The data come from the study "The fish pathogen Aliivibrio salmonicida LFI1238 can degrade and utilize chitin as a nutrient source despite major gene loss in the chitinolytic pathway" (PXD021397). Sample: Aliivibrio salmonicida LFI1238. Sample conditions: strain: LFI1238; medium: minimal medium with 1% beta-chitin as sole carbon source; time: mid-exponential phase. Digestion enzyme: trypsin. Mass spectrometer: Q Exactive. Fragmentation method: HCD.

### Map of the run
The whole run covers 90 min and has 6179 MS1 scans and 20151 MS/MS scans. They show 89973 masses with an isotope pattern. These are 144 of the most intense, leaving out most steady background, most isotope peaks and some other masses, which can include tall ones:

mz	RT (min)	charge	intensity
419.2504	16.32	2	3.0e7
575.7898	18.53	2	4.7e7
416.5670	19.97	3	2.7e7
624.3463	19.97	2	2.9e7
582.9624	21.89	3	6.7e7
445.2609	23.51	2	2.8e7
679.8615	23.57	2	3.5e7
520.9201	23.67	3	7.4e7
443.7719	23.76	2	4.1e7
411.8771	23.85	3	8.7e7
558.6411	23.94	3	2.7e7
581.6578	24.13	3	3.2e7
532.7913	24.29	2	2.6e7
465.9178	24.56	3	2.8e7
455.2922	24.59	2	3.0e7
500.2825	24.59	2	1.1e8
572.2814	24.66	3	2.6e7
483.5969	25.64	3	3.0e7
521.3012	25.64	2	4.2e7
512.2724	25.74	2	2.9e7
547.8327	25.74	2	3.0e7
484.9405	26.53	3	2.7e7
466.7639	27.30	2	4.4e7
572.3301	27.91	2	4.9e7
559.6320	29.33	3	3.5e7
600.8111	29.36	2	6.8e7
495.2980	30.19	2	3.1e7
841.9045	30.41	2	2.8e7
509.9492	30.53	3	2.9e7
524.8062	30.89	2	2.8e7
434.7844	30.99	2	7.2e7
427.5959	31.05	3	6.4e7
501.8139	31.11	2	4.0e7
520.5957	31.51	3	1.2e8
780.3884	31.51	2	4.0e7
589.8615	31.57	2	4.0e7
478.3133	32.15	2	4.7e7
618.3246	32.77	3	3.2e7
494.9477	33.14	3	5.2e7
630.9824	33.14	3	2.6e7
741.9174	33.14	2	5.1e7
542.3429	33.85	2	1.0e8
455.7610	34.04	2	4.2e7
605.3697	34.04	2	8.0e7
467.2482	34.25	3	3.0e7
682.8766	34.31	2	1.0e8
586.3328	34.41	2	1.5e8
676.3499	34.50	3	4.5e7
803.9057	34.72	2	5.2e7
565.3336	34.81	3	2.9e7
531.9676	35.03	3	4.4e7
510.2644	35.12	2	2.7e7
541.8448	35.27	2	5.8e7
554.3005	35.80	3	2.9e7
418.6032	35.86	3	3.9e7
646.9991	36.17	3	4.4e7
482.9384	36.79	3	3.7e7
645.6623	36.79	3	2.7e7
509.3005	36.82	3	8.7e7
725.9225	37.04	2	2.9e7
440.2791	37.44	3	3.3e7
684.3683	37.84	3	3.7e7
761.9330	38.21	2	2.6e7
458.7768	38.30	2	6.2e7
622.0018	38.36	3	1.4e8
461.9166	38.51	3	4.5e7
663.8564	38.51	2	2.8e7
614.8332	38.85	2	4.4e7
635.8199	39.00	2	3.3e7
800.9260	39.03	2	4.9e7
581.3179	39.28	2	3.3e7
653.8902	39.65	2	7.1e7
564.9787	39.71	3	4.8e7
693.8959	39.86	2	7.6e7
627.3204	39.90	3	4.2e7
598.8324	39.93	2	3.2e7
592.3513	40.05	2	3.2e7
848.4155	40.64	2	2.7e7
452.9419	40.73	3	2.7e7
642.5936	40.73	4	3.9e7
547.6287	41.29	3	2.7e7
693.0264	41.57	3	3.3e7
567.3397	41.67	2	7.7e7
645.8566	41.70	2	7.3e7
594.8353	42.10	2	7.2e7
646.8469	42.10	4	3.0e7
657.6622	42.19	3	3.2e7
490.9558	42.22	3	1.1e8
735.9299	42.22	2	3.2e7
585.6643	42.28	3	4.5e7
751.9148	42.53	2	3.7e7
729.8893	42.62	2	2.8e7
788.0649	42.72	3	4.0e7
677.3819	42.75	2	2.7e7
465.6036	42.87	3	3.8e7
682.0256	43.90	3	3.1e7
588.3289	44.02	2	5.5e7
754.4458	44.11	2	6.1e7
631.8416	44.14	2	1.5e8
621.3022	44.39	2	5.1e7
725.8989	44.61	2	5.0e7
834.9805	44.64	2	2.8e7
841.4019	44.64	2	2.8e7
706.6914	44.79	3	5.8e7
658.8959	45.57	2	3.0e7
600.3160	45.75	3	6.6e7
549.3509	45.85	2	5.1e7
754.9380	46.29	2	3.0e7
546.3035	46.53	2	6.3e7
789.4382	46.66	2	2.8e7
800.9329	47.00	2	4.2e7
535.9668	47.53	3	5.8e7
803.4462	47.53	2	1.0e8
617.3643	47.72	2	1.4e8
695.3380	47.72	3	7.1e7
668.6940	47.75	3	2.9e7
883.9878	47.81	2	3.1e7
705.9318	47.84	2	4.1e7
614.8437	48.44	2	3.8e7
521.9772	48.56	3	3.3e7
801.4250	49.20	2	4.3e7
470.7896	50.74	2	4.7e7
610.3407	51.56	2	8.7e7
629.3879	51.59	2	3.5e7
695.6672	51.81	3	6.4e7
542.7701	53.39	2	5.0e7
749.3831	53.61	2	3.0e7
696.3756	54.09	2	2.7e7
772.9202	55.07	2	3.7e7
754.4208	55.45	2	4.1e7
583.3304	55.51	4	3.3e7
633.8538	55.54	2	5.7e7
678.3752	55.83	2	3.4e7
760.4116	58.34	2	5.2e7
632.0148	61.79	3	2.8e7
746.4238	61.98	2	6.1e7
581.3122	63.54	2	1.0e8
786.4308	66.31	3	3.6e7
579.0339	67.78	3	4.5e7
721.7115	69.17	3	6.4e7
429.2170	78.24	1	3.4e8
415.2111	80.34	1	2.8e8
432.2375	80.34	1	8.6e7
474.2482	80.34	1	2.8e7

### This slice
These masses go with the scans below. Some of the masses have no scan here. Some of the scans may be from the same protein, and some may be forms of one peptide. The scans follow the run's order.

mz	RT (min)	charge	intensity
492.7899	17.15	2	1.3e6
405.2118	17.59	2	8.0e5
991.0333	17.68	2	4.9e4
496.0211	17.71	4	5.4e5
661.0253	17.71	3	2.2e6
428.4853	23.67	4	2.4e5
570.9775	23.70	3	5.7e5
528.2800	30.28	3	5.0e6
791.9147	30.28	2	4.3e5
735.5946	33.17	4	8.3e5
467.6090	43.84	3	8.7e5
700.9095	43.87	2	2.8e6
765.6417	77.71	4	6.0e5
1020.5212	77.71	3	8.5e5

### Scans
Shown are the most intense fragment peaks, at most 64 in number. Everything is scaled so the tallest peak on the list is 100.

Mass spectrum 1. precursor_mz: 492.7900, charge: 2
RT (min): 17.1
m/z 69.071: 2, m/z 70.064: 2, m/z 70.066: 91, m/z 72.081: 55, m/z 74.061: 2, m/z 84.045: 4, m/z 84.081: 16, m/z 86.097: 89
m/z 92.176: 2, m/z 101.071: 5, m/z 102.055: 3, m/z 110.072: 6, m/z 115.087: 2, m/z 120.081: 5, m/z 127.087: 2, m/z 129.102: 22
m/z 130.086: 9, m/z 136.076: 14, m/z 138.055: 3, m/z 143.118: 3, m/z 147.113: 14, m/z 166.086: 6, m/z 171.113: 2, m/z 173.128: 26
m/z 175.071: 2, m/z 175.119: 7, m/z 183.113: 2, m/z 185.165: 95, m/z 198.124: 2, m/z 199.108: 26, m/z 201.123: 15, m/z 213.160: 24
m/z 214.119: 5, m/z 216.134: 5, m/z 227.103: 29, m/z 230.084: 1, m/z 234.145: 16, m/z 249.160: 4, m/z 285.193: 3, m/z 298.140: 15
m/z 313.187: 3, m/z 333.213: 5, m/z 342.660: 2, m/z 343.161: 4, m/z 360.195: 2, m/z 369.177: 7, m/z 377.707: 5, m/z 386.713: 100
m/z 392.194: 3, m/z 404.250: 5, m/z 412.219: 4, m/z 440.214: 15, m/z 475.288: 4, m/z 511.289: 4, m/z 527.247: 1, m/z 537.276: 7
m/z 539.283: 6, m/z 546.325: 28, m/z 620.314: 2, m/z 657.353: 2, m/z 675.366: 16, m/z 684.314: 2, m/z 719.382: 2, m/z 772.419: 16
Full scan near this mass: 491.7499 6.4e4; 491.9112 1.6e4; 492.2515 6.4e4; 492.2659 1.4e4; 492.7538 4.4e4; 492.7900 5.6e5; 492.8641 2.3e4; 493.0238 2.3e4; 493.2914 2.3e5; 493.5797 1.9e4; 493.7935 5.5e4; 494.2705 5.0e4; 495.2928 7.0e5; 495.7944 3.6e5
Fragment annotation:
mz,ion
147.113,y1
234.145,y2
333.213,y3
404.250,y4
475.288,y5
546.325,y6
675.366,y7
772.419,y8
386.713,y8²⁺
213.160,b2
129.102,y1-H2O
130.086,y1-NH3
216.134,y2-H2O
657.353,y7-H2O
377.707,y8-H2O²⁺
185.165,a2
143.118,internal AV-CO
171.113,internal AV
199.108,internal PE-CO
214.119,internal AAA
227.103,internal PE
298.140,internal PEA
313.187,internal AAAV
343.161,internal EAAA
369.177,internal PEAA
440.214,internal PEAAA
539.283,internal PEAAAV
70.066,imm(P)
72.081,imm(V)
84.045,imm(E-H2O)
84.081,imm(K-NH3)
86.097,imm(L/I)
102.055,imm(E)
Proposed sequence: VIPEAAAVSK
Conf.: almost certain, 99%
Lower-ranked matches: none close

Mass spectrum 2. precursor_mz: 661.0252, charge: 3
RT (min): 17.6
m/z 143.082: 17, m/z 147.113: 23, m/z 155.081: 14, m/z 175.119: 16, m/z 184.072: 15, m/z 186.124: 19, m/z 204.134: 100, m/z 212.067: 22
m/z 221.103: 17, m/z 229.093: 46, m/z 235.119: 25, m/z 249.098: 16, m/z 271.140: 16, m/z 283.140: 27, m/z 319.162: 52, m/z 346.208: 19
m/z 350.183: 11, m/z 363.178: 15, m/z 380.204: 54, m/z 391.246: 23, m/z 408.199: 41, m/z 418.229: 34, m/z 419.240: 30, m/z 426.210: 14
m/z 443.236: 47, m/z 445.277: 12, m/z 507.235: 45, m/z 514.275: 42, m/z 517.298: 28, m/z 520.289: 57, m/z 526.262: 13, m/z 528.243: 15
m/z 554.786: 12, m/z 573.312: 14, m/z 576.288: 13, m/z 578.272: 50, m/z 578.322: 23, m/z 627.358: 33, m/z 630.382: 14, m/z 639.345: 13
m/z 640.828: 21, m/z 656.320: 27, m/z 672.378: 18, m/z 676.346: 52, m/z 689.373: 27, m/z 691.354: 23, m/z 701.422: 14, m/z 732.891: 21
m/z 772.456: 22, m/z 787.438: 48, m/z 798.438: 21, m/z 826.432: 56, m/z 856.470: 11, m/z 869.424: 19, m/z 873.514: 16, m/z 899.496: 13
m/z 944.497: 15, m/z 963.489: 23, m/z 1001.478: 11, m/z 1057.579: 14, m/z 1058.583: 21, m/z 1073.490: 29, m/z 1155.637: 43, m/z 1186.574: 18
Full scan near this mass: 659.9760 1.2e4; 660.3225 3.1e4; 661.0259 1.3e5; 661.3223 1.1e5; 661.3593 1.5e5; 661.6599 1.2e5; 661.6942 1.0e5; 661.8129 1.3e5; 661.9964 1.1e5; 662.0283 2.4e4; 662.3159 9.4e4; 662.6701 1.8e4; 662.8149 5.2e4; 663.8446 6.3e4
Fragment annotation:
mz,ion
147.113,y1
204.134,y2
319.162,y3
418.229,y4
517.298,y5
630.382,y6
701.422,y7
772.456,y8
1058.583,y11
1155.637,y12
578.322,y12²⁺
787.438,y16²⁺
143.082,b2
271.140,b3
408.199,b4
576.288,b6
689.373,b7
826.432,b8
554.786,b11²⁺
640.828,b13²⁺
676.346,b14²⁺
732.891,b15²⁺
186.124,y2-H2O
856.470,y9-NH3
380.204,a4
798.438,a8
155.081,internal PG
235.119,internal HP
283.140,internal PGQ
363.178,internal QHP
419.240,internal HPAL
526.262,internal PGQTAA
573.312,internal PALHPG
Proposed sequence: AAQHPALHPGQTAAIVVDGK
Conf.: almost certain, 99%
Lower-ranked matches: none close

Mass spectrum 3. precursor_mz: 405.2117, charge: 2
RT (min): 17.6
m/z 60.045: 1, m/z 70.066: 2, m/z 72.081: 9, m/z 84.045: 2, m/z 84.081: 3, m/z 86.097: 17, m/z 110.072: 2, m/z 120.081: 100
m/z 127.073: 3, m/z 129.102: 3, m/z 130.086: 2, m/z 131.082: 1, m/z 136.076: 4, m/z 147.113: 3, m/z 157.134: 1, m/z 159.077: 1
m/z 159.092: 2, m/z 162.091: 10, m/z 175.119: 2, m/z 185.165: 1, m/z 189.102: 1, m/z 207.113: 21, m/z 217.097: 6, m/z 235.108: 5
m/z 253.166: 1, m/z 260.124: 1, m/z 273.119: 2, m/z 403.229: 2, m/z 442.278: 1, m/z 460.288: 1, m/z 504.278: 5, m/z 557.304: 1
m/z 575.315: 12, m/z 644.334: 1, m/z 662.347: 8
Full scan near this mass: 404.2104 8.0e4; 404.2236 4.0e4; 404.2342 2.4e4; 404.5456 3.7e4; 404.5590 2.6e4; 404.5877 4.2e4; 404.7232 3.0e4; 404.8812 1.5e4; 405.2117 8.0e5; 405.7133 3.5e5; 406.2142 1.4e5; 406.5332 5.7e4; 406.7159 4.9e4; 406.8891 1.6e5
Fragment annotation:
mz,ion
403.229,y3
504.278,y4
575.315,y5
662.347,y6
235.108,b2
273.119,y2-NH3
557.304,y5-H2O
644.334,y6-H2O
217.097,b2-H2O
207.113,a2
131.082,internal SA-CO
159.077,internal SA
260.124,internal SAT
442.278,internal ATLR
60.045,imm(S)
86.097,imm(L/I)
120.081,imm(F)
Proposed sequence: FSATLRD
Conf.: almost certain, 99%
Lower-ranked matches: none close

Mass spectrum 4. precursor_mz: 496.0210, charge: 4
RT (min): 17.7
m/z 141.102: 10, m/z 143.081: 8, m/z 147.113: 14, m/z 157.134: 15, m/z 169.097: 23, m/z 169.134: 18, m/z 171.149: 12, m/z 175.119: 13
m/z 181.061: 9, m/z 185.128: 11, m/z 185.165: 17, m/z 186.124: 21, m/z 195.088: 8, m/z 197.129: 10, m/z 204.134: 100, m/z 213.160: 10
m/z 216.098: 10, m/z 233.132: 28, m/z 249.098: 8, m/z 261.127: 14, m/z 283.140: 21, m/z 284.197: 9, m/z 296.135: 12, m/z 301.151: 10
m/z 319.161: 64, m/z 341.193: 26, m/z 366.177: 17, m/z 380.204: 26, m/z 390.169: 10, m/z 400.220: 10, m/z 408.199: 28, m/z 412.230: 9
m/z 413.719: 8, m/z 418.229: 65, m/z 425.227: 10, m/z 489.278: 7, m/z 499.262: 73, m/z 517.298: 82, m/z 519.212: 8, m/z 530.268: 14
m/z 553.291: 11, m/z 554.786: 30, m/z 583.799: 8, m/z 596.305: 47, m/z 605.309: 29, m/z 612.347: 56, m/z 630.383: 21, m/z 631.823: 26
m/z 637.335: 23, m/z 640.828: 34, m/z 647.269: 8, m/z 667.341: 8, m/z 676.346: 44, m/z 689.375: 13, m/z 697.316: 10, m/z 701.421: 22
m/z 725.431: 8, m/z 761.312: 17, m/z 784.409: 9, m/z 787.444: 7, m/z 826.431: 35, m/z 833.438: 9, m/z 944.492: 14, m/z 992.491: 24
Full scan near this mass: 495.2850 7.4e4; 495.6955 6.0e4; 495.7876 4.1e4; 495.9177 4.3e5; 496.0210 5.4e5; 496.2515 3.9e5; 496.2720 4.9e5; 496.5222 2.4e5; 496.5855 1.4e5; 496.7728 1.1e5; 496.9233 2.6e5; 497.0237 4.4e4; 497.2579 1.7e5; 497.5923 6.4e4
The same neutral mass as scan 2, in a different charge state and at about the same time. Recurring here: that scan's y1, y2, y3, y4, y5, y6, y7 and y16²⁺.
Fragment annotation:
mz,ion
147.113,y1
204.134,y2
319.161,y3
418.229,y4
517.298,y5
630.383,y6
701.421,y7
787.444,y16²⁺
143.081,b2
408.199,b4
689.375,b7
826.431,b8
413.719,b8²⁺
554.786,b11²⁺
605.309,b12²⁺
640.828,b13²⁺
676.346,b14²⁺
186.124,y2-H2O
301.151,y3-H2O
400.220,y4-H2O
596.305,b12-H2O²⁺
631.823,b13-H2O²⁺
667.341,b14-H2O²⁺
380.204,a4
141.102,internal PA-CO
157.134,internal AL-CO
169.097,internal PA
185.128,internal AL
185.165,internal IV-CO
213.160,internal IV
283.140,internal PGQ
284.197,internal AIV
Proposed sequence: AAQHPALHPGQTAAIVVDGK
Conf.: almost certain, 99%
Lower-ranked matches: none close
Likely interfering peptide: M[Oxidation]LEEQNLISAHGK [z=3] - b2 261.127, y3 341.193, b3 390.169, y4 412.230, y5 499.262, b4 519.212, y6 612.347, b5 647.269, y7 725.431, b6 761.312

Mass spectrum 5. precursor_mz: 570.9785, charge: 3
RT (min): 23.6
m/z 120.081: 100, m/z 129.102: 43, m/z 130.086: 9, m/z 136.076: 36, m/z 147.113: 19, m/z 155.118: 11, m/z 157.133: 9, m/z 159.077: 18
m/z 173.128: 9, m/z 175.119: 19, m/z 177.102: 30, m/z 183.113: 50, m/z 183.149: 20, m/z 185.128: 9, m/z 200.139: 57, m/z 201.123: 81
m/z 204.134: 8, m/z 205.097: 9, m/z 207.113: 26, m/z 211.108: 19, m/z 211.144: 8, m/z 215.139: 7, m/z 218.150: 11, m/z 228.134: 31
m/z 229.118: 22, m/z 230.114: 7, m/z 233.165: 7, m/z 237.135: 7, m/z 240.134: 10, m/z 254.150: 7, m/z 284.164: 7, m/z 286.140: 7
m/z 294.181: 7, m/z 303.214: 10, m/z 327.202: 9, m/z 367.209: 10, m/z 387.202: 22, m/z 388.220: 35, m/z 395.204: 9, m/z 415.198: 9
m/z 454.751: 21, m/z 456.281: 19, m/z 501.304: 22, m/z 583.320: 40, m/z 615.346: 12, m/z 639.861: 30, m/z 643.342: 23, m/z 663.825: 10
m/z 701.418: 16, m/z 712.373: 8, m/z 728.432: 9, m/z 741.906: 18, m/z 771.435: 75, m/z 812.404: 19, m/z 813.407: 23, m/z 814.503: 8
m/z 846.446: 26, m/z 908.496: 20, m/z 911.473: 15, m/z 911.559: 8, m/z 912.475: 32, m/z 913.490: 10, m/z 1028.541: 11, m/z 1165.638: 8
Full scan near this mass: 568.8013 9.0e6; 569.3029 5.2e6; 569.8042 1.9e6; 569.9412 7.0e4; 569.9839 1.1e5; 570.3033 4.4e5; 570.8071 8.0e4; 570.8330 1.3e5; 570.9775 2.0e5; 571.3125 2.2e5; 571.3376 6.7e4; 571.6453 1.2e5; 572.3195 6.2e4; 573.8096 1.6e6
Fragment annotation:
mz,ion
147.113,y1
303.214,y2
771.435,y6
908.496,y7
454.751,y7²⁺
1165.638,y10
583.320,y10²⁺
639.861,y11²⁺
741.906,y13²⁺
229.118,b2
286.140,b3
129.102,y1-H2O
130.086,y1-NH3
211.108,b2-H2O
415.198,b4-H2O
201.123,a2
395.204,internal GTVH
120.081,imm(F)
Proposed sequence: EVGFIGTVHPELERK
Conf.: almost certain, 99%
Lower-ranked matches: none close

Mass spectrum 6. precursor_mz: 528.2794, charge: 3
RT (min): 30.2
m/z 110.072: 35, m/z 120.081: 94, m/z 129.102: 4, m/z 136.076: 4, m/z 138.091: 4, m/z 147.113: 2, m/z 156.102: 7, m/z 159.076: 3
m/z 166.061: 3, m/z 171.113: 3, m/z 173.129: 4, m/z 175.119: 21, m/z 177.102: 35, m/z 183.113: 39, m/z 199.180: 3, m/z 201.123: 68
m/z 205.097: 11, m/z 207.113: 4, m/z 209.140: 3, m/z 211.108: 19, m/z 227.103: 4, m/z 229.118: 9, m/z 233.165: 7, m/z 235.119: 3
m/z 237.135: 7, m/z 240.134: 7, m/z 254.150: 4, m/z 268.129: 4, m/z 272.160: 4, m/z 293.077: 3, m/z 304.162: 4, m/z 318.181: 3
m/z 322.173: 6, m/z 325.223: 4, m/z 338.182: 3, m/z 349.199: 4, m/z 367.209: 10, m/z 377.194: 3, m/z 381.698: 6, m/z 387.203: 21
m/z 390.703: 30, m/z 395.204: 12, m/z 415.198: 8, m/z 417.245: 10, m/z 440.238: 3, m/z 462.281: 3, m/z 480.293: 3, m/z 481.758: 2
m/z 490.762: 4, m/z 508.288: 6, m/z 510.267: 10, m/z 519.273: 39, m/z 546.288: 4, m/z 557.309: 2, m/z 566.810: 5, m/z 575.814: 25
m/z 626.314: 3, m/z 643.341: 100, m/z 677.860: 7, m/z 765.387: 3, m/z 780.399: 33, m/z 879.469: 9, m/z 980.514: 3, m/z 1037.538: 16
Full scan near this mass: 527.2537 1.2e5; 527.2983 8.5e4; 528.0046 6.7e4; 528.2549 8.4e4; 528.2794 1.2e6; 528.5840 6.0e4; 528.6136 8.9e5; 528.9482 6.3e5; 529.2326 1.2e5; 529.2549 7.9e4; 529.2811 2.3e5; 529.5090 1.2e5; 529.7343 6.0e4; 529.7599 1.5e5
Compared with scan 5, the neutral mass is about 128.10 Da lighter. The peaks in common include that scan's b2. Shifted by that mass, divided by the ion's charge: scan 5's y2 to 175.119 (y1 here), y6 to 643.341 (y5 here), y7 to 780.399 (y6 here), y7²⁺ to 390.703 (y6²⁺ here), y11²⁺ to 575.814 (y10²⁺ here).
Fragment annotation:
mz,ion
175.119,y1
304.162,y2
417.245,y3
643.341,y5
322.173,y5²⁺
780.399,y6
390.703,y6²⁺
879.469,y7
440.238,y7²⁺
980.514,y8
490.762,y8²⁺
575.814,y10²⁺
677.860,y12²⁺
229.118,b2
546.288,b5
1037.538,b10
519.273,b10²⁺
626.314,y5-NH3
381.698,y6-H2O²⁺
481.758,y8-H2O²⁺
566.810,y10-H2O²⁺
211.108,b2-H2O
268.129,b3-H2O
415.198,b4-H2O
510.267,b10-H2O²⁺
201.123,a2
159.076,internal GT
171.113,internal IG
177.102,internal GF-CO
205.097,internal GF
209.140,internal VH-CO
227.103,internal PE
235.119,internal HP
237.135,internal VH
254.150,internal IGT-H2O
272.160,internal IGT
318.181,internal GFI
338.182,internal TVH
395.204,internal GTVH
110.072,imm(H)
120.081,imm(F)
Proposed sequence: EVGFIGTVHPELER
Conf.: almost certain, 99%
Lower-ranked matches: none close

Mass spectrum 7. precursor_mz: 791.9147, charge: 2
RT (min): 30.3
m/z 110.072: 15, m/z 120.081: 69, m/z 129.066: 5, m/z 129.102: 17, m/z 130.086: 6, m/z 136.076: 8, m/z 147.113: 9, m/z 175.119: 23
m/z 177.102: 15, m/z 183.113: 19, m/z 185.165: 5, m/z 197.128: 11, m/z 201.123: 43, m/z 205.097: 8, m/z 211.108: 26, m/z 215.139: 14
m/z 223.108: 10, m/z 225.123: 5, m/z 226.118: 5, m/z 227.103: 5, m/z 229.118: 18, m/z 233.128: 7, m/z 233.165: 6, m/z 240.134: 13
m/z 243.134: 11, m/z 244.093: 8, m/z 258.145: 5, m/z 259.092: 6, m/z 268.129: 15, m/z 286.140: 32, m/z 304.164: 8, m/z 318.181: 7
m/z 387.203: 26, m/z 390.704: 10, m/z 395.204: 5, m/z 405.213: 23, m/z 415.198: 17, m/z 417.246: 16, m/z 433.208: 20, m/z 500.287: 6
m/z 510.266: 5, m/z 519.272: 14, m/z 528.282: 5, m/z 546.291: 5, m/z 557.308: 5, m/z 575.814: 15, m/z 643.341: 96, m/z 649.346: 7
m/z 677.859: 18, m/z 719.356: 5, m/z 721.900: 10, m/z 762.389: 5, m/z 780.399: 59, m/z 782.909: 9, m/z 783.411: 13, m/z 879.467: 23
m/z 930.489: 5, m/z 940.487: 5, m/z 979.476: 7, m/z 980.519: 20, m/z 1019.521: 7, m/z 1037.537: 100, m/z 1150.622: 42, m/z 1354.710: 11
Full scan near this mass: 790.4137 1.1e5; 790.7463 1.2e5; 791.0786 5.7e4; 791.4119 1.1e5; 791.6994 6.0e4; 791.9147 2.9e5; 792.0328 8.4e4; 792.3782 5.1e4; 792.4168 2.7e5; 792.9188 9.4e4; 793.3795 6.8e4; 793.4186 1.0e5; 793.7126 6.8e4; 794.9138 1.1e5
Same neutral mass as scan 6, at another charge and at about the same time. The peaks in common include that scan's y2, y3, y5, y6, y7, y8, y10²⁺ and y12²⁺.
Fragment annotation:
mz,ion
175.119,y1
304.164,y2
417.246,y3
643.341,y5
780.399,y6
879.467,y7
980.519,y8
1150.622,y10
575.814,y10²⁺
649.346,y11²⁺
1354.710,y12
677.859,y12²⁺
229.118,b2
286.140,b3
433.208,b4
546.291,b5
940.487,b9
1037.537,b10
519.272,b10²⁺
762.389,y6-H2O
211.108,b2-H2O
268.129,b3-H2O
415.198,b4-H2O
528.282,b5-H2O
1019.521,b10-H2O
510.266,b10-H2O²⁺
201.123,a2
258.145,a3
405.213,a4
782.909,precursor-H2O²⁺
177.102,internal GF-CO
205.097,internal GF
215.139,internal EL-CO
225.123,internal EL-H2O
227.103,internal PE
243.134,internal EL
318.181,internal GFI
395.204,internal GTVH
110.072,imm(H)
120.081,imm(F)
783.411,precursor-H2O²⁺ 13C
Proposed sequence: EVGFIGTVHPELER
Conf.: almost certain, 99%
Lower-ranked matches: none close

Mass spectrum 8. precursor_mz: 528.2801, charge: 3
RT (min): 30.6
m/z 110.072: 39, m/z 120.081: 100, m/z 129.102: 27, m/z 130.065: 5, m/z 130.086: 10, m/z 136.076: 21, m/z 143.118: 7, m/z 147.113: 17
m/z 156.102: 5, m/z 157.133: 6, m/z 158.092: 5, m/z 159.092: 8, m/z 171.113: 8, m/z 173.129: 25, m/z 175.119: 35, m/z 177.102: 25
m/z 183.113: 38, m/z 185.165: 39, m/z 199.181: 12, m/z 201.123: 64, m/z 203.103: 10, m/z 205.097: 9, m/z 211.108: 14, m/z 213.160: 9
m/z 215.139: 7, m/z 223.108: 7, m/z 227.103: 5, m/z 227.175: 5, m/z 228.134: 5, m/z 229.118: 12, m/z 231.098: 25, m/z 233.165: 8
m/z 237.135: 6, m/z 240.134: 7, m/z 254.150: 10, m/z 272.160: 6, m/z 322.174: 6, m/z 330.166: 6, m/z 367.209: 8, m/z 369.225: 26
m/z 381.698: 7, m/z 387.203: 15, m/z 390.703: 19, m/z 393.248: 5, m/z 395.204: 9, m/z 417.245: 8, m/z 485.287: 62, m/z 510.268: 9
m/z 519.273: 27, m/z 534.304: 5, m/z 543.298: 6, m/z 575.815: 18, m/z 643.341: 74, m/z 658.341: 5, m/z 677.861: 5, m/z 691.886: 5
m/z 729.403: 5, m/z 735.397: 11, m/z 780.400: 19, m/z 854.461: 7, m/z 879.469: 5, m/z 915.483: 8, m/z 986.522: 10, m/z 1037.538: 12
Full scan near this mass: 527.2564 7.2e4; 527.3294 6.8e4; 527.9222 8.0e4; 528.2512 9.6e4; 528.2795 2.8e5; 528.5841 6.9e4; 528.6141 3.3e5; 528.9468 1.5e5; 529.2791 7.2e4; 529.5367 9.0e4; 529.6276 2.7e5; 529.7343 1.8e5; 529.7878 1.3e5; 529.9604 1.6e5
The same precursor as scan 6 and at about the same time. The peaks in common include scan 6's y3, y5, y5²⁺, y6, y6²⁺, y7, y10²⁺ and y12²⁺.
Fragment annotation:
mz,ion
175.119,y1
417.245,y3
643.341,y5
322.174,y5²⁺
780.400,y6
390.703,y6²⁺
879.469,y7
575.815,y10²⁺
677.861,y12²⁺
229.118,b2
1037.538,b10
519.273,b10²⁺
158.092,y1-NH3
381.698,y6-H2O²⁺
211.108,b2-H2O
510.268,b10-H2O²⁺
201.123,a2
143.118,internal IG-CO
171.113,internal IG
177.102,internal GF-CO
205.097,internal GF
227.103,internal PE
237.135,internal VH
254.150,internal IGT-H2O
272.160,internal IGT
395.204,internal GTVH
110.072,imm(H)
120.081,imm(F)
Proposed sequence: EVGFIGTVHPELER
Conf.: almost certain, 99%
Lower-ranked matches: none close

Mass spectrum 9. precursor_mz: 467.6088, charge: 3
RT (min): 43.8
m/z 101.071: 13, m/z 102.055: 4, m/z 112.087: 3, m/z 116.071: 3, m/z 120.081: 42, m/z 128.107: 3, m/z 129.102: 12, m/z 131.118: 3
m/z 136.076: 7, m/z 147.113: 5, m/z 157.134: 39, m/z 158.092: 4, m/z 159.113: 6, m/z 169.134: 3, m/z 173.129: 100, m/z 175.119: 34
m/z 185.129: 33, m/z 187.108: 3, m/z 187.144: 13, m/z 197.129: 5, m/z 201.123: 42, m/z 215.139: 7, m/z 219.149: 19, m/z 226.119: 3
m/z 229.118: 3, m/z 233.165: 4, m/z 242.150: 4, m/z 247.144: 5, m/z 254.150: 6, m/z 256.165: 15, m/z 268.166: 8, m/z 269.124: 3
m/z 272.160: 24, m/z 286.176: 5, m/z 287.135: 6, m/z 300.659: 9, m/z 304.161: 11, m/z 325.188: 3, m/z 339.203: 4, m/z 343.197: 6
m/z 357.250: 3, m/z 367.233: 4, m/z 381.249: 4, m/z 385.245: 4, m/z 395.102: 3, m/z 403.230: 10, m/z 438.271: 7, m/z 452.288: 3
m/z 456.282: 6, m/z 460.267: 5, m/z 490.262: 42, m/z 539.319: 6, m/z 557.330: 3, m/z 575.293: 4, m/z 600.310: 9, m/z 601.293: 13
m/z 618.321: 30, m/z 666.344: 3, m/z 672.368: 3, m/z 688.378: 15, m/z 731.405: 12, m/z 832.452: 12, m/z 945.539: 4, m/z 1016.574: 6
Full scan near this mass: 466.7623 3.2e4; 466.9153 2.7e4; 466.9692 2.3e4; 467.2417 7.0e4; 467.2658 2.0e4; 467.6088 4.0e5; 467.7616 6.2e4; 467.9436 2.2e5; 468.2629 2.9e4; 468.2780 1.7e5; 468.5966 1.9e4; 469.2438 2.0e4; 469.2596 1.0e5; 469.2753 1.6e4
Fragment annotation:
mz,ion
175.119,y1
304.161,y2
403.230,y3
490.262,y4
618.321,y5
731.405,y6
832.452,y7
945.539,y8
1016.574,y9
201.123,b2
272.160,b3
385.245,b4
456.282,b5
158.092,y1-NH3
287.135,y2-NH3
600.310,y5-H2O
601.293,y5-NH3
300.659,y5-H2O²⁺
254.150,b3-H2O
367.233,b4-H2O
438.271,b5-H2O
173.129,a2
357.250,a4
157.134,internal LA-CO
159.113,internal SV-CO
185.129,internal LA
187.108,internal SV
187.144,internal LT-CO
197.129,internal LT-H2O
215.139,internal LT
229.118,internal VE
242.150,internal LQ
256.165,internal AIA
268.166,internal ALT-H2O
286.176,internal ALT
325.188,internal TLQ-H2O
343.197,internal TLQ
101.071,imm(Q)
102.055,imm(E)
112.087,imm(R-NH3)
Proposed sequence: SLAIALTLQSVER
Conf.: almost certain, 99%
Lower-ranked matches: none close

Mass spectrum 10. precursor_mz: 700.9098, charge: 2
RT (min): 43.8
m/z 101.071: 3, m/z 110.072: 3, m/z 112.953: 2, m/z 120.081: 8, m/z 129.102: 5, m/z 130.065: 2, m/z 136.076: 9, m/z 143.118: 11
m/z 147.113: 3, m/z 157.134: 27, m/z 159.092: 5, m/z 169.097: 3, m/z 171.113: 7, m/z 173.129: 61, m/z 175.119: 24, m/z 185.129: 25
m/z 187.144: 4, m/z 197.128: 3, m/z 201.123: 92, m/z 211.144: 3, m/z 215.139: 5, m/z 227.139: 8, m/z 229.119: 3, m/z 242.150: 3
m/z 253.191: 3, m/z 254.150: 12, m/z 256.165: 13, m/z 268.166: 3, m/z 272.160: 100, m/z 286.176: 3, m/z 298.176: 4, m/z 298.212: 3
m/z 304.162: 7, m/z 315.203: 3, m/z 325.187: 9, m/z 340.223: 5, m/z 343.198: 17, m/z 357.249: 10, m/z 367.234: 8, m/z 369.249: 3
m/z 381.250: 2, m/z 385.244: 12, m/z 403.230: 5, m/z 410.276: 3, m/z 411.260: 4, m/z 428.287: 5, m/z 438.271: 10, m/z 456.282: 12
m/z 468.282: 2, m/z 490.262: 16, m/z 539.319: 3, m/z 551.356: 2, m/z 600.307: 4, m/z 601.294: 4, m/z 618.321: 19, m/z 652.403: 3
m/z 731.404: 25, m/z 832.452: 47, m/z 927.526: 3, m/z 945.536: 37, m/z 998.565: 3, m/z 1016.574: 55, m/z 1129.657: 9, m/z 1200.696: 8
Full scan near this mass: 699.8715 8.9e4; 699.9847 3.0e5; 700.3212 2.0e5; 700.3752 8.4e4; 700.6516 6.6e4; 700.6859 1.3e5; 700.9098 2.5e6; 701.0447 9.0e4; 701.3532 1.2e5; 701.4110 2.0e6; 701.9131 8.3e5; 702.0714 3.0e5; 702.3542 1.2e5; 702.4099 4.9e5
Same neutral mass as scan 9, at another charge and at about the same time. Shared peaks include scan 9's y2, y3, y4, y5, y6, y7, y8 and y9.
Fragment annotation:
mz,ion
175.119,y1
304.162,y2
403.230,y3
490.262,y4
618.321,y5
731.404,y6
832.452,y7
945.536,y8
1016.574,y9
1129.657,y10
1200.696,y11
201.123,b2
272.160,b3
385.244,b4
456.282,b5
600.307,y5-H2O
601.294,y5-NH3
927.526,y8-H2O
998.565,y9-H2O
254.150,b3-H2O
367.234,b4-H2O
438.271,b5-H2O
551.356,b6-H2O
652.403,b7-H2O
173.129,a2
357.249,a4
428.287,a5
157.134,internal LA-CO
185.129,internal LA
187.144,internal LT-CO
197.128,internal LT-H2O
215.139,internal LT
229.119,internal VE
242.150,internal LQ
256.165,internal AIA
268.166,internal ALT-H2O
286.176,internal ALT
298.212,internal LAI
325.187,internal TLQ-H2O
343.198,internal TLQ
369.249,internal LAIA
101.071,imm(Q)
Proposed sequence: SLAIALTLQSVER
Conf.: almost certain, 99%
Lower-ranked matches: none close

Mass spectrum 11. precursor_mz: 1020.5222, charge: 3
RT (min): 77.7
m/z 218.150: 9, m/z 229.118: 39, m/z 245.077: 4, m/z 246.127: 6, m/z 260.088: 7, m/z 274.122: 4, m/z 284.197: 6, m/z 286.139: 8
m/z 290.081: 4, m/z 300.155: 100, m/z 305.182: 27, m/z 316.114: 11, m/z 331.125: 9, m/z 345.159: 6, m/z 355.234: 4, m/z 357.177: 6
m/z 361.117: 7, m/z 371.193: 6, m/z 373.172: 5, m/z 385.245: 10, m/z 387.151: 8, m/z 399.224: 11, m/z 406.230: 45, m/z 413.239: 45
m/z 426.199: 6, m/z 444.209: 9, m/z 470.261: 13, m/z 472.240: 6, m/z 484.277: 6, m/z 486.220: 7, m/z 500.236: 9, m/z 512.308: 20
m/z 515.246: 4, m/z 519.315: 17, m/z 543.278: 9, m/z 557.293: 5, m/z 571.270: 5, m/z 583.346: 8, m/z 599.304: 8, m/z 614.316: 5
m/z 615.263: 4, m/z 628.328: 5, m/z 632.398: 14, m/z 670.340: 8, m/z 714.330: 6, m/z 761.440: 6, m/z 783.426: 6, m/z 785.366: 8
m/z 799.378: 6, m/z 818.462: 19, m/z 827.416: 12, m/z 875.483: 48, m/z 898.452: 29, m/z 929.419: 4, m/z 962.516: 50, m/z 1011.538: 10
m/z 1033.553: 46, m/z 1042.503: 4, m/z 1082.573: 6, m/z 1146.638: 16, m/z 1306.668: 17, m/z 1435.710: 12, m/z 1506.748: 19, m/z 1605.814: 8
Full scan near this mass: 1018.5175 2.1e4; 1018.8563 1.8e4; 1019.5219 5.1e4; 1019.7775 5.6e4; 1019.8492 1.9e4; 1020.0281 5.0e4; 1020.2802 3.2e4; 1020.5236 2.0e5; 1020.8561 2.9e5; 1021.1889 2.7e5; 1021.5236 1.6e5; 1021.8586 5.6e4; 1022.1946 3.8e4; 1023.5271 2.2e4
Fragment annotation:
mz,ion
218.150,y2
305.182,y3
406.230,y4
519.315,y5
632.398,y6
761.440,y7
818.462,y8
875.483,y9
962.516,y10
1033.553,y11
1146.638,y12
1306.668,y13
1435.710,y14
1506.748,y15
1605.814,y16
229.118,b2
300.155,b3
413.239,b4
512.308,b5
583.346,b6
827.416,b8
898.452,b9
1011.538,b10
1082.573,b11
385.245,a4
245.077,internal DE
246.127,internal C[Carbamidomethyl]L-CO
260.088,internal SGD
274.122,internal C[Carbamidomethyl]L
284.197,internal AIV
286.139,internal VAD
290.081,internal EC[Carbamidomethyl]
316.114,internal ADE
331.125,internal ASGD
345.159,internal C[Carbamidomethyl]LA
355.234,internal AIVA
357.177,internal GGEL
361.117,internal AEC[Carbamidomethyl]
373.172,internal SGDI
387.151,internal ADEA
399.224,internal IVAD
Proposed sequence: DIAIVADEAIASGDIVAEC[Carbamidomethyl]LASGGELLTSAK
Conf.: almost certain, 99%
Lower-ranked matches: none close

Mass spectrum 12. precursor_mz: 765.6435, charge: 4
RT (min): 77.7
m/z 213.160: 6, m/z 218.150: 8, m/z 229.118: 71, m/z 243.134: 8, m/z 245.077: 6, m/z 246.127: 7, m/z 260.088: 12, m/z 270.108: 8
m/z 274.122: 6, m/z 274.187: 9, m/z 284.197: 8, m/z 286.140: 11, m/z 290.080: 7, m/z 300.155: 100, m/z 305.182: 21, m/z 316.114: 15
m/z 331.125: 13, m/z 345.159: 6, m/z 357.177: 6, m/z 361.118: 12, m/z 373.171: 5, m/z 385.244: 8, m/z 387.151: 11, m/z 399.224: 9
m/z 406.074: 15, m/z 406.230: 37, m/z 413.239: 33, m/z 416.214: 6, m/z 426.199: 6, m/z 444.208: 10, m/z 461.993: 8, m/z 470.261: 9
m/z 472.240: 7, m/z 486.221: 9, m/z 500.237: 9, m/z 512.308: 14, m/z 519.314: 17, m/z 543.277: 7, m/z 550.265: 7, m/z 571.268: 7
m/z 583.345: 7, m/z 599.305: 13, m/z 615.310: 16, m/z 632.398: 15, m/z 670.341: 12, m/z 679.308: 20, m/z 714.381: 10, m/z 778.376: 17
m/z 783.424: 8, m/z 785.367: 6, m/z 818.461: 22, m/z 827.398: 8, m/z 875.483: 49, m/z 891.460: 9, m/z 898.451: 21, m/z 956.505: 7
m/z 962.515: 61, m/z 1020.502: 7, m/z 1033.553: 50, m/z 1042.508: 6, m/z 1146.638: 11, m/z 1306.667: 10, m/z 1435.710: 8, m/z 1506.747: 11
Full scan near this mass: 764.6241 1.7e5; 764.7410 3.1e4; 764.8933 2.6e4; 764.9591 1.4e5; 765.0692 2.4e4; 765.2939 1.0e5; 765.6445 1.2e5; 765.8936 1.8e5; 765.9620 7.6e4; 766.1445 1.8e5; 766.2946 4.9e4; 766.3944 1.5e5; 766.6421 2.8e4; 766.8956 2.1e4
Same neutral mass as scan 11, in a different charge state and at about the same time. The peaks in common include that scan's y8, y9, y10, y11, y12, y13, y14 and y15.
Fragment annotation:
mz,ion
218.150,y2
305.182,y3
406.230,y4
519.314,y5
632.398,y6
818.461,y8
875.483,y9
962.515,y10
1033.553,y11
1146.638,y12
1306.667,y13
1435.710,y14
1506.747,y15
229.118,b2
300.155,b3
413.239,b4
512.308,b5
583.345,b6
898.451,b9
385.244,a4
213.160,internal IV
243.134,internal EL
245.077,internal DE
246.127,internal C[Carbamidomethyl]L-CO
260.088,internal SGD
274.122,internal C[Carbamidomethyl]L
284.197,internal AIV
286.140,internal VAD
290.080,internal EC[Carbamidomethyl]
316.114,internal ADE
331.125,internal ASGD
345.159,internal C[Carbamidomethyl]LA
357.177,internal GGEL
361.118,internal AEC[Carbamidomethyl]
373.171,internal SGDI
387.151,internal ADEA
399.224,internal IVAD
Proposed sequence: DIAIVADEAIASGDIVAEC[Carbamidomethyl]LASGGELLTSAK
Conf.: almost certain, 99%
Lower-ranked matches: none close

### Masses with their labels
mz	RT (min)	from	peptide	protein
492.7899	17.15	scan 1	VIPEAAAVSK	pheT
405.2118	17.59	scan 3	FSATLRD	pheT
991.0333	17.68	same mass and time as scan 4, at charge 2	AAQHPALHPGQTAAIVVDGK	pheT
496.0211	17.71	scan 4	AAQHPALHPGQTAAIVVDGK	pheT
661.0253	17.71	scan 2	AAQHPALHPGQTAAIVVDGK	pheT
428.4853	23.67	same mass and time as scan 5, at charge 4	EVGFIGTVHPELERK	pheT
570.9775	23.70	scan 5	EVGFIGTVHPELERK	pheT
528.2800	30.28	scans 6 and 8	EVGFIGTVHPELER	pheT
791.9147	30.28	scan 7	EVGFIGTVHPELER	pheT
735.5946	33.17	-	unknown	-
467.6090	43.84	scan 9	SLAIALTLQSVER	pheT
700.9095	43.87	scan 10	SLAIALTLQSVER	pheT
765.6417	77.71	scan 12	DIAIVADEAIASGDIVAEC[Carbamidomethyl]LASGGELLTSAK	pheT
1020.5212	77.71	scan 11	DIAIVADEAIASGDIVAEC[Carbamidomethyl]LASGGELLTSAK	pheT

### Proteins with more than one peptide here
- Scans 1, 2, 3, 4, 5, 6, 7, 8, 9, 10, 11 and 12: 7 peptides of Phenylalanine--tRNA ligase beta subunit (pheT, B6EN07). These scans cover residues 638-672, 693-702, 709-739, 755-767 and 789-795 of its 795 residues.